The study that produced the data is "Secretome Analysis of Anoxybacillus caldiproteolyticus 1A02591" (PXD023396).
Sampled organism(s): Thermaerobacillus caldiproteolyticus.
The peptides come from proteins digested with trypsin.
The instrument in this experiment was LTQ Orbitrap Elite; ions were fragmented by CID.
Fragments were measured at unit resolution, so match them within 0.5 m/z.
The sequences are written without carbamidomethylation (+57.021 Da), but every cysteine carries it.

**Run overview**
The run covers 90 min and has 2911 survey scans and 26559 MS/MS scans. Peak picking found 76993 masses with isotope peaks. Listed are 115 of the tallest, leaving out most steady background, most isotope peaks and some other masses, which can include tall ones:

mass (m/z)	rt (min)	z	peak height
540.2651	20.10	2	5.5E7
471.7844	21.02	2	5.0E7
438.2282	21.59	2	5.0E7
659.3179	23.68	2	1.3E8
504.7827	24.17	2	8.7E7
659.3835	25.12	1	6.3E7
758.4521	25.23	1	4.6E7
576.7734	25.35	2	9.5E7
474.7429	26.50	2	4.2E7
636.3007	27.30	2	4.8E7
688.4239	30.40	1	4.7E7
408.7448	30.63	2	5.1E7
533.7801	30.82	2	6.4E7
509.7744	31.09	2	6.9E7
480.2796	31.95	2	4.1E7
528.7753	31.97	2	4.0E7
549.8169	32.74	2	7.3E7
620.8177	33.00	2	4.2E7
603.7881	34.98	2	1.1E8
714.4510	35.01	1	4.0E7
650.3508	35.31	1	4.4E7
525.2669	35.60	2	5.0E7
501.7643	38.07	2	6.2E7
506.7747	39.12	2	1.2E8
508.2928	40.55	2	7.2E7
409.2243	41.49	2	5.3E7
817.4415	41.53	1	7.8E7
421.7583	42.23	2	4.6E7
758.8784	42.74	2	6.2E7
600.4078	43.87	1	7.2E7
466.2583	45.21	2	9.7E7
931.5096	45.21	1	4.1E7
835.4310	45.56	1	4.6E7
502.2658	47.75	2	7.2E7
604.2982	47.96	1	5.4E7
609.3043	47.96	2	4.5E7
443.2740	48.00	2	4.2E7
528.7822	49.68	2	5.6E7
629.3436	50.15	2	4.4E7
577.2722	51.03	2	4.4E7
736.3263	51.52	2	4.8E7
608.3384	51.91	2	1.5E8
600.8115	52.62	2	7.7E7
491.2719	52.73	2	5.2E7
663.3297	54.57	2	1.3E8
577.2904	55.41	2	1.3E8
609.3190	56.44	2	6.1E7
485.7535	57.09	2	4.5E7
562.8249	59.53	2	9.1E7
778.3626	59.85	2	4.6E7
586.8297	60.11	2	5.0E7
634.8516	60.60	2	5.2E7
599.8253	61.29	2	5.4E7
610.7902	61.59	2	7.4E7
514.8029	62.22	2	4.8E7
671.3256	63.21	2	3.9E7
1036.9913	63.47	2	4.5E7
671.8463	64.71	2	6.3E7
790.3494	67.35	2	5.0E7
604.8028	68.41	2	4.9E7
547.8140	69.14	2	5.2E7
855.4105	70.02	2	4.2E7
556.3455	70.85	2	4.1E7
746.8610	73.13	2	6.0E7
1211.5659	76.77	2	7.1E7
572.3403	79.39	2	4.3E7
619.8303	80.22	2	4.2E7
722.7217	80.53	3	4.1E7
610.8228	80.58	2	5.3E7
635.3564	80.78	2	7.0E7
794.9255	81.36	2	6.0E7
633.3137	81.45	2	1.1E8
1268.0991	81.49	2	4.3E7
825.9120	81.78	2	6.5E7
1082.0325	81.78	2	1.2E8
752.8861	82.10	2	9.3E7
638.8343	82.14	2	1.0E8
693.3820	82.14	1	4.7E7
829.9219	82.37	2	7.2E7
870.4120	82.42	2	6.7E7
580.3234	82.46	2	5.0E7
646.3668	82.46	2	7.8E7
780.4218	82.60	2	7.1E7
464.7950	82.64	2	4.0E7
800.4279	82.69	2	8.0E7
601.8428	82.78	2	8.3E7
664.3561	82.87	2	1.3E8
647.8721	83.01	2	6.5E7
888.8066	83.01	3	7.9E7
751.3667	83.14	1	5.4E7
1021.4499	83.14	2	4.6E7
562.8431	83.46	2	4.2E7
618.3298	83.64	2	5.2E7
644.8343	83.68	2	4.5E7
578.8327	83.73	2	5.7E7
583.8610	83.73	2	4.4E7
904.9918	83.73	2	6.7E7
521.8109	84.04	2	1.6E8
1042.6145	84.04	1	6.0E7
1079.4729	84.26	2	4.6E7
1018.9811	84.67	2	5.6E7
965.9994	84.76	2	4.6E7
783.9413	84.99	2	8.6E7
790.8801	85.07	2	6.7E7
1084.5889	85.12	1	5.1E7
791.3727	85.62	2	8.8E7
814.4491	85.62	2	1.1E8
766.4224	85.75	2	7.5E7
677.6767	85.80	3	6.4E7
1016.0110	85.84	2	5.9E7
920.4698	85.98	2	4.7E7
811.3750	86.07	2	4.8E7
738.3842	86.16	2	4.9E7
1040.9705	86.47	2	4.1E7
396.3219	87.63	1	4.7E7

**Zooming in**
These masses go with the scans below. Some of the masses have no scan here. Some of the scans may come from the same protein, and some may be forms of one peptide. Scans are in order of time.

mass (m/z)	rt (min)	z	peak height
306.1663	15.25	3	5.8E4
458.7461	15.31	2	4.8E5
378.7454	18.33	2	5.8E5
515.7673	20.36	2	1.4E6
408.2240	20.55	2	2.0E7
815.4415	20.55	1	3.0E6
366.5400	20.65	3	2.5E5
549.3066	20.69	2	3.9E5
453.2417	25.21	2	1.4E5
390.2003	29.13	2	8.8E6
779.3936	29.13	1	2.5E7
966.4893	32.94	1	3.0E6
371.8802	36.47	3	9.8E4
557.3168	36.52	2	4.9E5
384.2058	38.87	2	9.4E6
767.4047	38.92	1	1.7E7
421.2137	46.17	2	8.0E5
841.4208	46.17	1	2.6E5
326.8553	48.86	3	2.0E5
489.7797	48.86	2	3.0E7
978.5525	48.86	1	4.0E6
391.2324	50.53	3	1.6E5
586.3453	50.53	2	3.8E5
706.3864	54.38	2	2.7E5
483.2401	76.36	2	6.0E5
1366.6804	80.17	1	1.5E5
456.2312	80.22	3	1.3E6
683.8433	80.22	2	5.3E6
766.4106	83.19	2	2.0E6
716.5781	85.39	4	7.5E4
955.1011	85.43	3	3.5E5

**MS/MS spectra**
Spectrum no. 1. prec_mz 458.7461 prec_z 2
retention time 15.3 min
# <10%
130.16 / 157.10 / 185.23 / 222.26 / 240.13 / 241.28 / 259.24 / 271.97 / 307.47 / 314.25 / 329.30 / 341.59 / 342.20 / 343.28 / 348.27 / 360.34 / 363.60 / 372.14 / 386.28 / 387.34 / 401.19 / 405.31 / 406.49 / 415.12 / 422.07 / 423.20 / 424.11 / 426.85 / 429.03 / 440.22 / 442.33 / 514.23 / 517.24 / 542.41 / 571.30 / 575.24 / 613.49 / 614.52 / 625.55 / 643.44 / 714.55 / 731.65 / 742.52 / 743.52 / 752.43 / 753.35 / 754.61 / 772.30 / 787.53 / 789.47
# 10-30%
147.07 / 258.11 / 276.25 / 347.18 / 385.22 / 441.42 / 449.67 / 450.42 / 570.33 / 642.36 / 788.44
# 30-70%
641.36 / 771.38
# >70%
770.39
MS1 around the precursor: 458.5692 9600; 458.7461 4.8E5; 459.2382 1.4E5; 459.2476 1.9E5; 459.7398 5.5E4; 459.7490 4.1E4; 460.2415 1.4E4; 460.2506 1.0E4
Call: ANRDLAEK - almost certain
From: 1-pyrroline-5-carboxylate dehydrogenase (rocA, A0A7V9ZA40, Thermaerobacillus caldiproteolyticus)
Fragment ions:
mz,ion
147.07,y(1)
276.25,y(2)
347.18,y(3)
575.24,y(5)
342.20,b(3)
570.33,b(5)
641.36,b(6)
770.39,b(7)
130.16,y(1)-NH3
258.11,y(2)-H2O
440.22,b(4)-NH3
752.43,b(7)-H2O
753.35,b(7)-NH3
449.67,precursor-H2O++
571.30,b(5) M+1
642.36,b(6) M+1
771.38,b(7) M+1

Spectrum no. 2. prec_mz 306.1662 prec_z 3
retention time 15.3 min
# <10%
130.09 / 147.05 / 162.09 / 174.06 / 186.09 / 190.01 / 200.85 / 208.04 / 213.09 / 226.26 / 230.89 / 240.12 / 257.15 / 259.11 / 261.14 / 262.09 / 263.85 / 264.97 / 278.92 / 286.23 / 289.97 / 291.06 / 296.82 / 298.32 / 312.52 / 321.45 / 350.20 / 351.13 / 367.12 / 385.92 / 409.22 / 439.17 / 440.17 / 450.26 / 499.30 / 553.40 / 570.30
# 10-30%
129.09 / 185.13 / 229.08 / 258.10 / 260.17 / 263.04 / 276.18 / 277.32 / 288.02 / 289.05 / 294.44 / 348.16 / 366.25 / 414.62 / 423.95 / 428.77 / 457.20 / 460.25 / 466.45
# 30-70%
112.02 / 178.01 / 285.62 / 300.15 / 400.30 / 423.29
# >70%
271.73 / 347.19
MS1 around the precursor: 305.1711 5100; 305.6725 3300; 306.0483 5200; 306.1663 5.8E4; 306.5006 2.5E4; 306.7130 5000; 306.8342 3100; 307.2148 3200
Same neutral mass as scan 1, at another charge and at about the same time. Shared peaks include that scan's b(5), y(1), y(2) and y(3).
Call: ANRDLAEK - almost certain
From: 1-pyrroline-5-carboxylate dehydrogenase (rocA, A0A7V9ZA40, Thermaerobacillus caldiproteolyticus)
Fragment ions:
mz,ion
147.05,y(1)
276.18,y(2)
347.19,y(3)
460.25,y(4)
288.02,y(5)++
366.25,y(6)++
423.29,y(7)++
457.20,b(4)
229.08,b(4)++
570.30,b(5)
285.62,b(5)++
129.09,y(1)-H2O
258.10,y(2)-H2O
300.15,precursor-H2O+++

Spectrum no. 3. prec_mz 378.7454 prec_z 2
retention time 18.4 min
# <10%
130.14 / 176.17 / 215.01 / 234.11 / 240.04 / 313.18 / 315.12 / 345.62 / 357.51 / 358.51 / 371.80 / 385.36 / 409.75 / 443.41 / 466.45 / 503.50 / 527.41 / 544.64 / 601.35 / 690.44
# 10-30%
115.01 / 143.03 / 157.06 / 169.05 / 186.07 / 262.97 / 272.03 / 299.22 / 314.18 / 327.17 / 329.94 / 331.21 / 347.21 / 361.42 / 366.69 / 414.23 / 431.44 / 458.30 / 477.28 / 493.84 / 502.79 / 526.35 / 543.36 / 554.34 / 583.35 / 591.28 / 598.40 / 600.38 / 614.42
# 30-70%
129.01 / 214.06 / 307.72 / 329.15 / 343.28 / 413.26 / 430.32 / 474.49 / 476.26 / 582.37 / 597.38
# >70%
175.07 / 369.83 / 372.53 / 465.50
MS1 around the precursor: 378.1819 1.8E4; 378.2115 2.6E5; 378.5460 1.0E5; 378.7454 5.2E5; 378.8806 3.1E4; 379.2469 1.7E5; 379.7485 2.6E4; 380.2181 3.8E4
Call: AAAIVRR - highly likely
From: 1-pyrroline-5-carboxylate dehydrogenase (rocA, A0A7V9ZA40, Thermaerobacillus caldiproteolyticus)
Fragment ions:
mz,ion
175.07,y(1)
331.21,y(2)
430.32,y(3)
543.36,y(4)
614.42,y(5)
307.72,y(5)++
343.28,y(6)++
143.03,b(2)
214.06,b(3)
327.17,b(4)
582.37,b(6)
157.06,y(1)-H2O
313.18,y(2)-H2O
314.18,y(2)-NH3
526.35,y(4)-NH3
115.01,a(2)
186.07,a(3)
369.83,precursor-H2O++
431.44,y(3) M+1
527.41,y(4)-NH3 M+1
583.35,b(6) M+1

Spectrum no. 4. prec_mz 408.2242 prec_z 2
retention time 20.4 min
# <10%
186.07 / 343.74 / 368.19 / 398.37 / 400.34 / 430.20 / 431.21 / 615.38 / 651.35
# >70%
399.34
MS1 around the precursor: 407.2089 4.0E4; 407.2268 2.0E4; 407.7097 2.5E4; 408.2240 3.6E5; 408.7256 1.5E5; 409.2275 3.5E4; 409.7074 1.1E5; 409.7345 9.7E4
Call: EAGKPWK - almost certain
From: 1-pyrroline-5-carboxylate dehydrogenase (rocA, A0A7V9ZA40, Thermaerobacillus caldiproteolyticus)
Fragment ions:
mz,ion
430.20,y(3)
399.34,precursor-H2O++
431.21,y(3) M+1

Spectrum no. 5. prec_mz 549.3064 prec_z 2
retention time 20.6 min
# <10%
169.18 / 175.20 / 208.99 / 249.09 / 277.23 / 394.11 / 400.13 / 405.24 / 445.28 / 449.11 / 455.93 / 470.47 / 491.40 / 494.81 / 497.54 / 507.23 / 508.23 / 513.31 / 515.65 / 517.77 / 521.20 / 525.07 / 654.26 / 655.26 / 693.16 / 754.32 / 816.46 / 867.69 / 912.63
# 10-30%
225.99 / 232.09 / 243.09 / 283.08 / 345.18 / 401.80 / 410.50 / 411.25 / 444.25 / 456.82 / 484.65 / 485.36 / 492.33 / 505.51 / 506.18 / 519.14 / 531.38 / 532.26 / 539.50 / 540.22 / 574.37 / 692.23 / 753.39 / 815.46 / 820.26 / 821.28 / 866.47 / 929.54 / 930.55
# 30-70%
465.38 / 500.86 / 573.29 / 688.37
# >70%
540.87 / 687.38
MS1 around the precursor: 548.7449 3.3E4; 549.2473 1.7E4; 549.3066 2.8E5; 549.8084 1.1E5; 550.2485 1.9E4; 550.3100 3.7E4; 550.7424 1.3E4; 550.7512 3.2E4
Call: PANKNEVIGR - almost certain
From: 1-pyrroline-5-carboxylate dehydrogenase (rocA, A0A7V9ZA40, Thermaerobacillus caldiproteolyticus)
Fragment ions:
mz,ion
175.20,y(1)
232.09,y(2)
345.18,y(3)
444.25,y(4)
573.29,y(5)
687.38,y(6)
815.46,y(7)
929.54,y(8)
465.38,y(8)++
500.86,y(9)++
169.18,b(2)
283.08,b(3)
411.25,b(4)
654.26,b(6)
753.39,b(7)
866.47,b(8)
394.11,b(4)-NH3
540.22,precursor-H2O++
445.28,y(4) M+1
574.37,y(5) M+1
655.26,b(6) M+1
688.37,y(6) M+1
754.32,b(7) M+1
816.46,y(7) M+1
930.55,y(8) M+1

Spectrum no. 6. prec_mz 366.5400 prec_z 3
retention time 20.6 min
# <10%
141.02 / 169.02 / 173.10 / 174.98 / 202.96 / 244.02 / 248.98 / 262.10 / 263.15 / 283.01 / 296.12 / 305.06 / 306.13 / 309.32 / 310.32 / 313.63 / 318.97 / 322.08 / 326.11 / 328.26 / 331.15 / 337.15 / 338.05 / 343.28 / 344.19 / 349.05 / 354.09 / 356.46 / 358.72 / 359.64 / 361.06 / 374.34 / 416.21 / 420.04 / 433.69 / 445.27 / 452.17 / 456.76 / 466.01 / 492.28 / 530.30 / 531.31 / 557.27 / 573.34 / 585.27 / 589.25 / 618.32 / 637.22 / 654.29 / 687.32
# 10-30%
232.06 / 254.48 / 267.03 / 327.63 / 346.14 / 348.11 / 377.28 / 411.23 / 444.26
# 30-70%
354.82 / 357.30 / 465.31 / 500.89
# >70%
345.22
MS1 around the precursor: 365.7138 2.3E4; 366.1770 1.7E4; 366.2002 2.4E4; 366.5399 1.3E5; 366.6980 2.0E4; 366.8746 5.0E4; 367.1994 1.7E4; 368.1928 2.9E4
The same neutral mass as scan 5, in a different charge state and at about the same time. Shared peaks include scan 5's b(6), y(2), y(3), y(4), y(5), y(6), y(8)++ and y(9)++.
Call: PANKNEVIGR - almost certain
From: 1-pyrroline-5-carboxylate dehydrogenase (rocA, A0A7V9ZA40, Thermaerobacillus caldiproteolyticus)
Fragment ions:
mz,ion
232.06,y(2)
345.22,y(3)
444.26,y(4)
573.34,y(5)
687.32,y(6)
344.19,y(6)++
465.31,y(8)++
500.89,y(9)++
169.02,b(2)
411.23,b(4)
654.29,b(6)
327.63,b(6)++
377.28,b(7)++
433.69,b(8)++
445.27,y(4) M+1

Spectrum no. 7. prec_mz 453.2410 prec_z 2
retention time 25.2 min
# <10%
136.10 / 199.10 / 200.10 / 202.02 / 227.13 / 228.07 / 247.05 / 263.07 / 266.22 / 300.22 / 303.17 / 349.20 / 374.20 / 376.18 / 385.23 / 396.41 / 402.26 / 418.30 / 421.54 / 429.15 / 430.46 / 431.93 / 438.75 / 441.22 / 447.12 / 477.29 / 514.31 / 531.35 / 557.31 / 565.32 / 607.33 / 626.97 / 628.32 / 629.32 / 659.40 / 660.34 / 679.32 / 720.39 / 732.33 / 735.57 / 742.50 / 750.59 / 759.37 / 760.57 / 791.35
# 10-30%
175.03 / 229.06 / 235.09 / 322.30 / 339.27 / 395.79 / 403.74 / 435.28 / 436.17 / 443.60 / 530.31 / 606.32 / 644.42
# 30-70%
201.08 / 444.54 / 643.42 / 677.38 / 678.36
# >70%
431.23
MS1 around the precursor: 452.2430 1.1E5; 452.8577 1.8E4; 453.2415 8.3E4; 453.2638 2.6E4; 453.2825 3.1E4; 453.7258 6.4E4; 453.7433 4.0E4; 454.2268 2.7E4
Call: DLAEKAMK - almost certain
From: 1-pyrroline-5-carboxylate dehydrogenase (rocA, A0A7V9ZA40, Thermaerobacillus caldiproteolyticus)
Fragment ions:
mz,ion
349.20,y(3)
477.29,y(4)
606.32,y(5)
677.38,y(6)
339.27,y(6)++
395.79,y(7)++
229.06,b(2)
300.22,b(3)
429.15,b(4)
557.31,b(5)
628.32,b(6)
759.37,b(7)
659.40,y(6)-H2O
201.08,a(2)
444.54,precursor-H2O++
607.33,y(5) M+1

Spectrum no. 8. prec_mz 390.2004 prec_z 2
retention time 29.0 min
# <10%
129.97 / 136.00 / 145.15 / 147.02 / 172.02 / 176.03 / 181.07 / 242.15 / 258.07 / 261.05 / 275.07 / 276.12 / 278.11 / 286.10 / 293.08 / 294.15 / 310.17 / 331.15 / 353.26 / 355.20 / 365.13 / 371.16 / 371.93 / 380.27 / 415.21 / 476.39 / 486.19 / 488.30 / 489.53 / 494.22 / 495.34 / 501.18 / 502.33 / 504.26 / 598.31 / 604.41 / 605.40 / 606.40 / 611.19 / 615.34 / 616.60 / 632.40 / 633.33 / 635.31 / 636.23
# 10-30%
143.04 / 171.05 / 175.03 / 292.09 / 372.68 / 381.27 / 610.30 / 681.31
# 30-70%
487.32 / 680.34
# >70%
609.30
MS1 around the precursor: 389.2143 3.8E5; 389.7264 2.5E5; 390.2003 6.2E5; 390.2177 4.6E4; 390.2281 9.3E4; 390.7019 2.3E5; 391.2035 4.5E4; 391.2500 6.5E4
Call: VADEAFK - almost certain
From: 1-pyrroline-5-carboxylate dehydrogenase (rocA, A0A7V9ZA40, Thermaerobacillus caldiproteolyticus)
Fragment ions:
mz,ion
147.02,y(1)
294.15,y(2)
365.13,y(3)
494.22,y(4)
609.30,y(5)
680.34,y(6)
171.05,b(2)
286.10,b(3)
633.33,b(6)
615.34,b(6)-H2O
143.04,a(2)
381.27,precursor-H2O++
495.34,y(4) M+1
610.30,y(5) M+1
681.31,y(6) M+1

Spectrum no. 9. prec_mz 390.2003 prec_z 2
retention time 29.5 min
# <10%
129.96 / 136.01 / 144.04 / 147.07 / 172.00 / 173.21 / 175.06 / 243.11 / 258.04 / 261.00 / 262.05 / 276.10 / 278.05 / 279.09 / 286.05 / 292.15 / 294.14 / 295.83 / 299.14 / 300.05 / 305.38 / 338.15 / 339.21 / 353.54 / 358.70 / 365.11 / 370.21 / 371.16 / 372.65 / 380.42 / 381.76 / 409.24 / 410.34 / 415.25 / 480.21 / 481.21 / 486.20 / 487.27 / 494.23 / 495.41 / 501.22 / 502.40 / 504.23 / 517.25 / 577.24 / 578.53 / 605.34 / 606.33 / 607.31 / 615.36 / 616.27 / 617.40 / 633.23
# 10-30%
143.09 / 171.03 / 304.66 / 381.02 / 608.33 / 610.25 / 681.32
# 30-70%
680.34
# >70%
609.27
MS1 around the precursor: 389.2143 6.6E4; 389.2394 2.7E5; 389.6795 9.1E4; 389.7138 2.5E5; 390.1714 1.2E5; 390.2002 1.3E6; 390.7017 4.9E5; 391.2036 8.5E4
The same precursor as scan 8. Recurring here: scan 8's b(2), b(3), y(1), y(2), y(3), y(4), y(5) and y(6).
Call: VADEAFK - almost certain
From: 1-pyrroline-5-carboxylate dehydrogenase (rocA, A0A7V9ZA40, Thermaerobacillus caldiproteolyticus)
Fragment ions:
mz,ion
147.07,y(1)
294.14,y(2)
365.11,y(3)
494.23,y(4)
609.27,y(5)
680.34,y(6)
171.03,b(2)
286.05,b(3)
129.96,y(1)-NH3
616.27,b(6)-NH3
143.09,a(2)
381.02,precursor-H2O++
495.41,y(4) M+1
610.25,y(5) M+1
617.40,b(6)-NH3 M+1
681.32,y(6) M+1

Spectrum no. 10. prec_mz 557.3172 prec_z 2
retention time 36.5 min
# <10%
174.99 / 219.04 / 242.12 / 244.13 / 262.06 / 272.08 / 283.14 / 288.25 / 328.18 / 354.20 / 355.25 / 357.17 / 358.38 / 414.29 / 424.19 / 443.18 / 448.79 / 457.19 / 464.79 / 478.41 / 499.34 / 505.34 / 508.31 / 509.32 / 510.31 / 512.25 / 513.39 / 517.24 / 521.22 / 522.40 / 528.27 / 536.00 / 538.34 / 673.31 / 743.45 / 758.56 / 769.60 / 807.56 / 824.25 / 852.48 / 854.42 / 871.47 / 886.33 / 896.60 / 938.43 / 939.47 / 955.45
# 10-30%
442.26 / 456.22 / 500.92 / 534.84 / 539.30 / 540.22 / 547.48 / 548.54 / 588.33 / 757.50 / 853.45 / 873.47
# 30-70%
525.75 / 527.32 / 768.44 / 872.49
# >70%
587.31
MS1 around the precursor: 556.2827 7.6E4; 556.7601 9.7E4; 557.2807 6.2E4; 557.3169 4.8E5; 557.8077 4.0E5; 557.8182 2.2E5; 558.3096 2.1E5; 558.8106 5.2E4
Call: LKDGIPVESR - almost certain
From: 1-pyrroline-5-carboxylate dehydrogenase (rocA, A0A7V9ZA40, Thermaerobacillus caldiproteolyticus)
Fragment ions:
mz,ion
262.06,y(2)
587.31,y(5)
757.50,y(7)
872.49,y(8)
500.92,y(9)++
242.12,b(2)
357.17,b(3)
414.29,b(4)
527.32,b(5)
852.48,b(8)
244.13,y(2)-H2O
509.32,b(5)-H2O
499.34,a(5)
548.54,precursor-H2O++
528.27,b(5) M+1
588.33,y(5) M+1
758.56,y(7) M+1
873.47,y(8) M+1

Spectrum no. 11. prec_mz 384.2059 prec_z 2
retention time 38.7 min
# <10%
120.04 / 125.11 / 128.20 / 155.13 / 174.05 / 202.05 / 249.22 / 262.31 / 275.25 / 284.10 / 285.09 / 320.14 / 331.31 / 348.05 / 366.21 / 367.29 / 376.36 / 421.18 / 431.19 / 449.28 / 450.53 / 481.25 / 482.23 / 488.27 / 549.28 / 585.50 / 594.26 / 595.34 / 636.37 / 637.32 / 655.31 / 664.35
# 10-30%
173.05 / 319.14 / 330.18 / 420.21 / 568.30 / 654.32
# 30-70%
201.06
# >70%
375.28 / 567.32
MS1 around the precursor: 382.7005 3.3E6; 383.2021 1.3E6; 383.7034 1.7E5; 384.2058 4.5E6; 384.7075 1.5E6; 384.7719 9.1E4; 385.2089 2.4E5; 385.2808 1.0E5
Call: ISFTGSR - almost certain
From: 1-pyrroline-5-carboxylate dehydrogenase (rocA, A0A7V9ZA40, Thermaerobacillus caldiproteolyticus)
Fragment ions:
mz,ion
319.14,y(3)
420.21,y(4)
567.32,y(5)
284.10,y(5)++
654.32,y(6)
201.06,b(2)
449.28,b(4)
275.25,y(5)-H2O++
636.37,y(6)-H2O
330.18,b(3)-H2O
431.19,b(4)-H2O
173.05,a(2)
375.28,precursor-H2O++
120.04,imm F
421.18,y(4) M+1
568.30,y(5) M+1
655.31,y(6) M+1

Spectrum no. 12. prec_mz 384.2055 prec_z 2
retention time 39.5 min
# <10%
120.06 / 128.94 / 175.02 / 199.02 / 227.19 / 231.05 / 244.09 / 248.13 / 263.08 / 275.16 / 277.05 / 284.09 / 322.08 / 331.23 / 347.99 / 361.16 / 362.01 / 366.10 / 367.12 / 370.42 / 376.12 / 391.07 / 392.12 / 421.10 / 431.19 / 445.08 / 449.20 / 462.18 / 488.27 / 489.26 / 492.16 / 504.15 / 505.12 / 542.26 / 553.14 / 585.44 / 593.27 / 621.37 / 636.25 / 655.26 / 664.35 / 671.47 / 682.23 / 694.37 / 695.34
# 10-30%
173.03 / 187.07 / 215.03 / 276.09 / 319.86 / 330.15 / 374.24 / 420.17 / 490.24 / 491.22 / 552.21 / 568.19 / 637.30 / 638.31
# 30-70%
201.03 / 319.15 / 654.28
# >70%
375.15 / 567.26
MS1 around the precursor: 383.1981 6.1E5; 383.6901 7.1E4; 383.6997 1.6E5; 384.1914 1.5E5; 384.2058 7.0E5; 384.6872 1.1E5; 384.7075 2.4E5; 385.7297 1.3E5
The same precursor as scan 11. Recurring here: scan 11's b(2), b(4), y(3), y(4), y(5), y(5)++ and y(6).
Call: ISFTGSR - almost certain
From: 1-pyrroline-5-carboxylate dehydrogenase (rocA, A0A7V9ZA40, Thermaerobacillus caldiproteolyticus)
Fragment ions:
mz,ion
175.02,y(1)
319.15,y(3)
420.17,y(4)
567.26,y(5)
284.09,y(5)++
654.28,y(6)
201.03,b(2)
449.20,b(4)
593.27,b(6)
244.09,y(2)-H2O
636.25,y(6)-H2O
637.30,y(6)-NH3
330.15,b(3)-H2O
431.19,b(4)-H2O
488.27,b(5)-H2O
173.03,a(2)
375.15,precursor-H2O++
120.06,imm F
421.10,y(4) M+1
568.19,y(5) M+1
655.26,y(6) M+1

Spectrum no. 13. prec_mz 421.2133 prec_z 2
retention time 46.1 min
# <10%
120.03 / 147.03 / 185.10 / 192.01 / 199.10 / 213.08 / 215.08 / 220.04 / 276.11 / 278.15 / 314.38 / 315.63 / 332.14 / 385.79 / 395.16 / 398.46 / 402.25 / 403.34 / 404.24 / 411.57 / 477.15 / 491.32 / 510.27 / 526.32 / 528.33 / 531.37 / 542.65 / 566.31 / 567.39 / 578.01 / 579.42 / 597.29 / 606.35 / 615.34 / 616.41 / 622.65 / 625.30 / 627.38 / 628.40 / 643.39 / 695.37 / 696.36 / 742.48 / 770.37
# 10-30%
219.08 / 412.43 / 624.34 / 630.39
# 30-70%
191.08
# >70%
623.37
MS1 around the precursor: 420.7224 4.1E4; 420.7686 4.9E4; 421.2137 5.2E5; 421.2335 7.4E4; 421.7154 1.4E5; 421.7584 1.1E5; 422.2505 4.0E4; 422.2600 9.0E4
Call: AFGFSGQK - almost certain
From: 1-pyrroline-5-carboxylate dehydrogenase (rocA, A0A7V9ZA40, Thermaerobacillus caldiproteolyticus)
Fragment ions:
mz,ion
566.31,y(5)
623.37,y(6)
385.79,y(7)++
219.08,b(2)
276.11,b(3)
191.08,a(2)
395.16,a(4)
412.43,precursor-H2O++
120.03,imm F
567.39,y(5) M+1
624.34,y(6) M+1

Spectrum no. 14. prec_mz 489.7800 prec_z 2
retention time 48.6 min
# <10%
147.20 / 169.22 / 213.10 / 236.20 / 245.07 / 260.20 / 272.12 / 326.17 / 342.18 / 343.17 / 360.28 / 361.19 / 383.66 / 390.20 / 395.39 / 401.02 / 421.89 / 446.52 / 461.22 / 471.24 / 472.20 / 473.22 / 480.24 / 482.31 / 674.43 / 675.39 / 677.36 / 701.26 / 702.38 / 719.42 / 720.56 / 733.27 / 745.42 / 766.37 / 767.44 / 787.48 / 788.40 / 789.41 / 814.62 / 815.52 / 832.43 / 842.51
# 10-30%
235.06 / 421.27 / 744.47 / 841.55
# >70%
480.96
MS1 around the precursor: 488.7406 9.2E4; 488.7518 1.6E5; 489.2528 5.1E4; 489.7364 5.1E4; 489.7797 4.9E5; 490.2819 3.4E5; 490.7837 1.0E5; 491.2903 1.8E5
Call: HPGQIWLK - almost certain
From: 1-pyrroline-5-carboxylate dehydrogenase (rocA, A0A7V9ZA40, Thermaerobacillus caldiproteolyticus)
Fragment ions:
mz,ion
744.47,y(6)
841.55,y(7)
421.27,y(7)++
235.06,b(2)
719.42,b(6)
832.43,b(7)
814.62,b(7)-H2O
480.96,precursor-H2O++
720.56,b(6) M+1
745.42,y(6) M+1
842.51,y(7) M+1

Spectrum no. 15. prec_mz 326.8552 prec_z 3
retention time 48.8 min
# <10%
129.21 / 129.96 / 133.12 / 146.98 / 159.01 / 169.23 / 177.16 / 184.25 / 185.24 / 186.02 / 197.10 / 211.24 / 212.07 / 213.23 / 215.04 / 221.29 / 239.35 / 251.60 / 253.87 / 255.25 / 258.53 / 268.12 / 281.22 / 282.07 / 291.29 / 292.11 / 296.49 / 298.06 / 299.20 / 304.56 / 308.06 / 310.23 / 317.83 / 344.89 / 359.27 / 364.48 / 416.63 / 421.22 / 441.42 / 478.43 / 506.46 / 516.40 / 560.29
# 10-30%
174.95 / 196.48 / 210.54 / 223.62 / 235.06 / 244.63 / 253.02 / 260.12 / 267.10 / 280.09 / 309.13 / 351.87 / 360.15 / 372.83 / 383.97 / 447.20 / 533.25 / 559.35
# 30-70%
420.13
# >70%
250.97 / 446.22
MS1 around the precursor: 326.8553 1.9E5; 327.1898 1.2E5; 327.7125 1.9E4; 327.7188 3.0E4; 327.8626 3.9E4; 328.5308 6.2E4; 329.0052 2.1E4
Call: HPGQIWLK - almost certain
From: 1-pyrroline-5-carboxylate dehydrogenase (rocA, A0A7V9ZA40, Thermaerobacillus caldiproteolyticus)
Fragment ions:
mz,ion
260.12,y(2)
446.22,y(3)
223.62,y(3)++
559.35,y(4)
280.09,y(4)++
372.83,y(6)++
235.06,b(2)
292.11,b(3)
420.13,b(4)
210.54,b(4)++
533.25,b(5)
267.10,b(5)++
360.15,b(6)++
159.01,imm W
447.20,y(3) M+1
560.29,y(4) M+1

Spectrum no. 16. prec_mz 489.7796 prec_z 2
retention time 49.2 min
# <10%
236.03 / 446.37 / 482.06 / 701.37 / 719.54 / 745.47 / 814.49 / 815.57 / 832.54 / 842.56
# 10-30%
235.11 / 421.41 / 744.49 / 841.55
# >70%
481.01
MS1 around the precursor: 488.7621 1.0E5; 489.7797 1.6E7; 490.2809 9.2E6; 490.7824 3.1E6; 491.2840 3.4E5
Same precursor as scan 14. The peaks in common include that scan's b(2), b(7), y(6), y(7) and y(7)++.
Call: HPGQIWLK - almost certain
From: 1-pyrroline-5-carboxylate dehydrogenase (rocA, A0A7V9ZA40, Thermaerobacillus caldiproteolyticus)
Fragment ions:
mz,ion
446.37,y(3)
744.49,y(6)
841.55,y(7)
421.41,y(7)++
235.11,b(2)
832.54,b(7)
701.37,b(6)-H2O
814.49,b(7)-H2O
481.01,precursor-H2O++
745.47,y(6) M+1
842.56,y(7) M+1

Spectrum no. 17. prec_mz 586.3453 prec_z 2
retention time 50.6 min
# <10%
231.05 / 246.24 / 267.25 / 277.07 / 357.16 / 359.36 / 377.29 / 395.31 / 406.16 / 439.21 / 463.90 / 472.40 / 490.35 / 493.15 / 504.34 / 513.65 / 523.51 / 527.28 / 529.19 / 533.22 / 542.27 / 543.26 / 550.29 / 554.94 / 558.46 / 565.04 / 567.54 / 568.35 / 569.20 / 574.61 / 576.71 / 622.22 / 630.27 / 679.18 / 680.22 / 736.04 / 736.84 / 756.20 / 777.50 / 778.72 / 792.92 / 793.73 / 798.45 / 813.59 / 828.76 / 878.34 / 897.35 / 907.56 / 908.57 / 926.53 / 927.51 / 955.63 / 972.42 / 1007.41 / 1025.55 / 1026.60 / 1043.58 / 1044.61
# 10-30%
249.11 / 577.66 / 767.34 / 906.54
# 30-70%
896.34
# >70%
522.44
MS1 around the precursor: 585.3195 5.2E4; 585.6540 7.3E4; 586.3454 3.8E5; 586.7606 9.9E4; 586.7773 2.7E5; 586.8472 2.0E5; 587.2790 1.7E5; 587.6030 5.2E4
Call: KHEFSALLVK - almost certain
From: 1-pyrroline-5-carboxylate dehydrogenase (rocA, A0A7V9ZA40, Thermaerobacillus caldiproteolyticus)
Fragment ions:
mz,ion
777.50,y(7)
906.54,y(8)
1043.58,y(9)
522.44,y(9)++
249.11,b(2)-NH3
577.66,precursor-H2O++
907.56,y(8) M+1
1044.61,y(9) M+1

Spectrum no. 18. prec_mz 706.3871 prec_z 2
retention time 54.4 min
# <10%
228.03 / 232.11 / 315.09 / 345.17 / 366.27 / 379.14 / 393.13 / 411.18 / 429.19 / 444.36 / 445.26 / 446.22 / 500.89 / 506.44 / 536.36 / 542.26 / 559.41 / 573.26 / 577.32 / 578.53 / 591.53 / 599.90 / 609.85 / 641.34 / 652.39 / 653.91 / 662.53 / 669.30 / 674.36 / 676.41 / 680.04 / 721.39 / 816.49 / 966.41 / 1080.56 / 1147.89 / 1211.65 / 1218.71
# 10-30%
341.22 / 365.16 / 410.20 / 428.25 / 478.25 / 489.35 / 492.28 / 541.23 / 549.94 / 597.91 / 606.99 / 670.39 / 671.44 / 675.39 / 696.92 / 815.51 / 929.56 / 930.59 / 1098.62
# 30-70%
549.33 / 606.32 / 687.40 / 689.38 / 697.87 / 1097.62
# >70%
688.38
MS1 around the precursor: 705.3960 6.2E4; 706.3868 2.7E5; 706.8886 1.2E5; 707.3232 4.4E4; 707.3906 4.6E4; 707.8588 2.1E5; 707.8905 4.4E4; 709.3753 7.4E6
Relative to scan 5, this peptide measures about 314.16 Da heavier. Shared peaks include scan 5's y(2), y(3), y(4), y(5), y(6), y(7), y(8) and y(9)++.
Call: SINPANKNEVIGR - almost certain
From: 1-pyrroline-5-carboxylate dehydrogenase (rocA, A0A7V9ZA40, Thermaerobacillus caldiproteolyticus)
Fragment ions:
mz,ion
232.11,y(2)
345.17,y(3)
444.36,y(4)
573.26,y(5)
687.40,y(6)
815.51,y(7)
929.56,y(8)
500.89,y(9)++
1097.62,y(10)
549.33,y(10)++
1211.65,y(11)
606.32,y(11)++
315.09,b(3)
669.30,y(6)-H2O
670.39,y(6)-NH3
1080.56,y(10)-NH3
697.87,precursor-H2O++
816.49,y(7) M+1
1098.62,y(10) M+1

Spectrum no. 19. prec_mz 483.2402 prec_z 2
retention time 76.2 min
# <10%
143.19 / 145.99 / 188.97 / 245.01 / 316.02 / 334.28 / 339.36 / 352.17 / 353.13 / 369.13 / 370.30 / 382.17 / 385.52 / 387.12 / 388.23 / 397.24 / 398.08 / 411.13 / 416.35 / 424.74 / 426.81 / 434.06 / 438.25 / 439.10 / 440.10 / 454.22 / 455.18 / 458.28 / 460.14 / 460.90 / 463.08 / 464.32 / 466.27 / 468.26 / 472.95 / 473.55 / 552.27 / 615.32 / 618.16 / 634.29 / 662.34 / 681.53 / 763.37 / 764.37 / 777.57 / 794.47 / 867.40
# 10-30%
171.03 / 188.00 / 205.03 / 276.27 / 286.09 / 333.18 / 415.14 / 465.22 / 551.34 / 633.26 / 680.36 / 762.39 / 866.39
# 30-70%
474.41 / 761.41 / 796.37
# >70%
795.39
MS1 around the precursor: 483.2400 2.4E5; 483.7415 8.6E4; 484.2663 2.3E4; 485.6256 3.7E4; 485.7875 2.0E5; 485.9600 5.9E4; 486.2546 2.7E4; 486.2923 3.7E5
Against scan 8, the neutral mass is about 186.08 Da heavier. Shared peaks include scan 8's b(2), b(3) and b(6). Moved by the same mass: scan 8's y(1) to 333.18 (y(2) here), y(3) to 551.34 (y(4) here), y(4) to 680.36 (y(5) here), y(5) to 795.39 (y(6) here), y(6) to 866.39 (y(7) here).
Call: VADEAFKW - almost certain
From: 1-pyrroline-5-carboxylate dehydrogenase (rocA, A0A7V9ZA40, Thermaerobacillus caldiproteolyticus)
Fragment ions:
mz,ion
205.03,y(1)
333.18,y(2)
551.34,y(4)
276.27,y(4)++
680.36,y(5)
795.39,y(6)
866.39,y(7)
171.03,b(2)
286.09,b(3)
415.14,b(4)
633.26,b(6)
761.41,b(7)
662.34,y(5)-H2O
397.24,b(4)-H2O
468.26,b(5)-H2O
615.32,b(6)-H2O
143.19,a(2)
387.12,a(4)
474.41,precursor-H2O++
552.27,y(4) M+1
634.29,b(6) M+1
681.53,y(5) M+1
762.39,b(7) M+1
796.37,y(6) M+1
867.40,y(7) M+1

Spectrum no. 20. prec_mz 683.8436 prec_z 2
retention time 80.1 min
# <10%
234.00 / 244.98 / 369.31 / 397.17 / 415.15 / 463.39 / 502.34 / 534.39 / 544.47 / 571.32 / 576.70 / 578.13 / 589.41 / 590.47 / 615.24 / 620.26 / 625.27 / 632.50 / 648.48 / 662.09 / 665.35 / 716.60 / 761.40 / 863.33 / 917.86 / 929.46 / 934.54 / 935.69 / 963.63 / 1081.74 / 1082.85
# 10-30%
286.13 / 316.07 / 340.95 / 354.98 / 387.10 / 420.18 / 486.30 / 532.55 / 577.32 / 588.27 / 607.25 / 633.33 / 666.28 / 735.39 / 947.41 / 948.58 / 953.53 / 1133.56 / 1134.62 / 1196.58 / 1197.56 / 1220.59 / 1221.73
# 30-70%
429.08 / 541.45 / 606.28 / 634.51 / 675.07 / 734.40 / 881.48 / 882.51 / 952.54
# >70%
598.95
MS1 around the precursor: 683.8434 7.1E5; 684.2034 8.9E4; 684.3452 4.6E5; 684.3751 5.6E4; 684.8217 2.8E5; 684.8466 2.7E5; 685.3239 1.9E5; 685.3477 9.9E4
Against scan 19, this peptide measures about 401.21 Da heavier. Shared peaks include scan 19's b(3), b(4), b(6) and b(7). Moved by the same mass: that scan's y(1) to 606.28 (y(4) here), y(2) to 734.40 (y(5) here), y(4) to 952.54 (y(7) here), y(5) to 1081.74 (y(8) here), y(6) to 1196.58 (y(9) here).
Call: VADEAFKWWSK - almost certain
From: 1-pyrroline-5-carboxylate dehydrogenase (rocA, A0A7V9ZA40, Thermaerobacillus caldiproteolyticus)
Fragment ions:
mz,ion
234.00,y(2)
420.18,y(3)
606.28,y(4)
734.40,y(5)
881.48,y(6)
952.54,y(7)
1081.74,y(8)
541.45,y(8)++
1196.58,y(9)
598.95,y(9)++
634.51,y(10)++
286.13,b(3)
415.15,b(4)
486.30,b(5)
633.33,b(6)
761.40,b(7)
947.41,b(8)
1133.56,b(9)
1220.59,b(10)
588.27,y(4)-H2O
934.54,y(7)-H2O
625.27,y(10)-H2O++
397.17,b(4)-H2O
615.24,b(6)-H2O
929.46,b(8)-H2O
387.10,a(4)
675.07,precursor-H2O++
607.25,y(4) M+1
735.39,y(5) M+1
882.51,y(6) M+1
948.58,b(8) M+1
953.53,y(7) M+1
1082.85,y(8) M+1
1134.62,b(9) M+1
1221.73,b(10) M+1

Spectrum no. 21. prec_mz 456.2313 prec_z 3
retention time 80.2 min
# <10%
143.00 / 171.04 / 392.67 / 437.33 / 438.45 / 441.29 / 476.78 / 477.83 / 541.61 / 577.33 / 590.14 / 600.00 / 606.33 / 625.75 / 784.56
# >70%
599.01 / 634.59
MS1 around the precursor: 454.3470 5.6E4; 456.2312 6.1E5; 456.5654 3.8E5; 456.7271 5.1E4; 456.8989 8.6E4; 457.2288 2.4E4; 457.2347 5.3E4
Same neutral mass as scan 20, in a different charge state and at about the same time. Recurring here: that scan's y(8)++, y(9)++ and y(10)++.
Call: VADEAFKWWSK - almost certain
From: 1-pyrroline-5-carboxylate dehydrogenase (rocA, A0A7V9ZA40, Thermaerobacillus caldiproteolyticus)
Fragment ions:
mz,ion
476.78,y(7)++
541.61,y(8)++
599.01,y(9)++
634.59,y(10)++
171.04,b(2)
143.00,a(2)

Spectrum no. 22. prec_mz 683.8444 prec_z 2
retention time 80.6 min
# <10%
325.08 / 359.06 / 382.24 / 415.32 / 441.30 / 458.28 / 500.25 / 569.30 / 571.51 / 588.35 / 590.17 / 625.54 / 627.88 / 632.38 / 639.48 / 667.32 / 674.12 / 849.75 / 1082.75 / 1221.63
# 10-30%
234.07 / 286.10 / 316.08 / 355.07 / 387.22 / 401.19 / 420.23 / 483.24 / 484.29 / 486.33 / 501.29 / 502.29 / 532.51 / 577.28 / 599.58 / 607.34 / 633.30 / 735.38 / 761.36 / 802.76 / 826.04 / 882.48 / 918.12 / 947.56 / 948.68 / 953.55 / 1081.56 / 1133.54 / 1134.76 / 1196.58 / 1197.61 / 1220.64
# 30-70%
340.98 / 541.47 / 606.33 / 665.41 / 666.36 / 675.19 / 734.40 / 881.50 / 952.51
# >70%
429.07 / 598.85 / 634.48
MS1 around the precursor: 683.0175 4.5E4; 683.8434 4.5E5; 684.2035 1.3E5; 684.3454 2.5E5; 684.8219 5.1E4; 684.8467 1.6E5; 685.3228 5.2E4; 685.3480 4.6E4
The same precursor as scan 20. The peaks in common include scan 20's y(5), y(6), y(7), y(8), y(8)++, y(9), y(9)++ and y(10)++.
Call: VADEAFKWWSK - almost certain
From: 1-pyrroline-5-carboxylate dehydrogenase (rocA, A0A7V9ZA40, Thermaerobacillus caldiproteolyticus)
Fragment ions:
mz,ion
234.07,y(2)
420.23,y(3)
606.33,y(4)
734.40,y(5)
881.50,y(6)
441.30,y(6)++
952.51,y(7)
1081.56,y(8)
541.47,y(8)++
1196.58,y(9)
598.85,y(9)++
634.48,y(10)++
286.10,b(3)
415.32,b(4)
486.33,b(5)
633.30,b(6)
761.36,b(7)
947.56,b(8)
1133.54,b(9)
1220.64,b(10)
588.35,y(4)-H2O
387.22,a(4)
458.28,a(5)
675.19,precursor-H2O++
607.34,y(4) M+1
735.38,y(5) M+1
882.48,y(6) M+1
948.68,b(8) M+1
953.55,y(7) M+1
1082.75,y(8) M+1
1197.61,y(9) M+1
1221.63,b(10) M+1

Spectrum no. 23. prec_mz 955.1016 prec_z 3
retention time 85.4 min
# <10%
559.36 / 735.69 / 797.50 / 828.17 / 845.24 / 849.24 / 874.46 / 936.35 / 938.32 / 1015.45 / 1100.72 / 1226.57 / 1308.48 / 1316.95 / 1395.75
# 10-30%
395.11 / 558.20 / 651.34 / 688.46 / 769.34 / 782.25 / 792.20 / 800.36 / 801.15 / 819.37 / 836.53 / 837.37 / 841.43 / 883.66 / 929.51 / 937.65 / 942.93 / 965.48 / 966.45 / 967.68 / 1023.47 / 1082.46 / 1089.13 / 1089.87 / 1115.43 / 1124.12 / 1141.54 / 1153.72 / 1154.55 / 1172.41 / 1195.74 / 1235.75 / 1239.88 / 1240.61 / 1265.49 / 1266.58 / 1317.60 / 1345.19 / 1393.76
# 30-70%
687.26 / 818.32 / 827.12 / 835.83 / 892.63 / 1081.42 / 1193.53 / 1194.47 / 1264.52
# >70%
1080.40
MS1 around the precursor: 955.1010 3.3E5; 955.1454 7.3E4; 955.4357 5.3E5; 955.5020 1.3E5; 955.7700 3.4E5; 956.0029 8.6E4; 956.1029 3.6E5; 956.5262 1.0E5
Call: EAGKPWKEADADTAEAIDFMEYYGR - almost certain
From: 1-pyrroline-5-carboxylate dehydrogenase (rocA, A0A7V9ZA40, Thermaerobacillus caldiproteolyticus)
Fragment ions:
mz,ion
395.11,y(3)
558.20,y(4)
687.26,y(5)
818.32,y(6)
965.48,y(7)
1080.40,y(8)
1193.53,y(9)
1264.52,y(10)
797.50,b(7)
735.69,b(14)++
835.83,b(16)++
892.63,b(17)++
1023.47,b(19)++
1153.72,b(21)++
1345.19,b(24)++
651.34,b(6)-H2O
800.36,b(15)++ or y(6)-H2O
827.12,b(16)-H2O++ or y(21)+++
1089.13,b(20)++ or y(19)-H2O++
559.36,y(4) M+1
688.46,y(5) M+1
819.37,y(6) M+1
966.45,y(7) M+1
1081.42,y(8) M+1
1194.47,y(9) M+1
1265.49,y(10) M+1

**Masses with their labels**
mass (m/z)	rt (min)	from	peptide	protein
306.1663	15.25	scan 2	ANRDLAEK	rocA
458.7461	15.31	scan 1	ANRDLAEK	rocA
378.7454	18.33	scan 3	AAAIVRR	rocA
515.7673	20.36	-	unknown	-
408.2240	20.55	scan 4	EAGKPWK	rocA
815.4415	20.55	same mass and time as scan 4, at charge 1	EAGKPWK	rocA
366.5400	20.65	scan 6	PANKNEVIGR	rocA
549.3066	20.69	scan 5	PANKNEVIGR	rocA
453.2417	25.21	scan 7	DLAEKAMK	rocA
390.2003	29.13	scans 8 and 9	VADEAFK	rocA
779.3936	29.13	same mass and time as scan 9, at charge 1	VADEAFK	rocA
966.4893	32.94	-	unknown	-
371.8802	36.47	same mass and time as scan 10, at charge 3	LKDGIPVESR	rocA
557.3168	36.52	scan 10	LKDGIPVESR	rocA
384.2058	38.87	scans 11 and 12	ISFTGSR	rocA
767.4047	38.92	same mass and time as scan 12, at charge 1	ISFTGSR	rocA
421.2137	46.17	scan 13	AFGFSGQK	rocA
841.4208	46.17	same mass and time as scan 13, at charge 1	AFGFSGQK	rocA
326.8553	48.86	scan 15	HPGQIWLK	rocA
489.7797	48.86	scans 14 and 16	HPGQIWLK	rocA
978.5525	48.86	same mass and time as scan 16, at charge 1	HPGQIWLK	rocA
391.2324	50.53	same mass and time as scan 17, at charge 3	KHEFSALLVK	rocA
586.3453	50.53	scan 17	KHEFSALLVK	rocA
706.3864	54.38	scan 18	SINPANKNEVIGR	rocA
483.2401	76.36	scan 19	VADEAFKW	rocA
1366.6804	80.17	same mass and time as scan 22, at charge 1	VADEAFKWWSK	rocA
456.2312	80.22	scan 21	VADEAFKWWSK	rocA
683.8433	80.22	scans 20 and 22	VADEAFKWWSK	rocA
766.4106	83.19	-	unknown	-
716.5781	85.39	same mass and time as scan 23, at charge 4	EAGKPWKEADADTAEAIDFMEYYGR	rocA
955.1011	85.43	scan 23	EAGKPWKEADADTAEAIDFMEYYGR	rocA

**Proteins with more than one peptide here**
- Scans 1, 2, 3, 4, 5, 6, 7, 8, 9, 10, 11, 12, 13, 14, 15, 16, 17, 18, 19, 20, 21, 22 and 23: 15 peptides of 1-pyrroline-5-carboxylate dehydrogenase (rocA, A0A7V9ZA40, Thermaerobacillus caldiproteolyticus). These scans cover residues 54-66, 70-91, 104-110, 112-146, 151-160, 254-260, 274-281 and 312-319 of its 515 residues.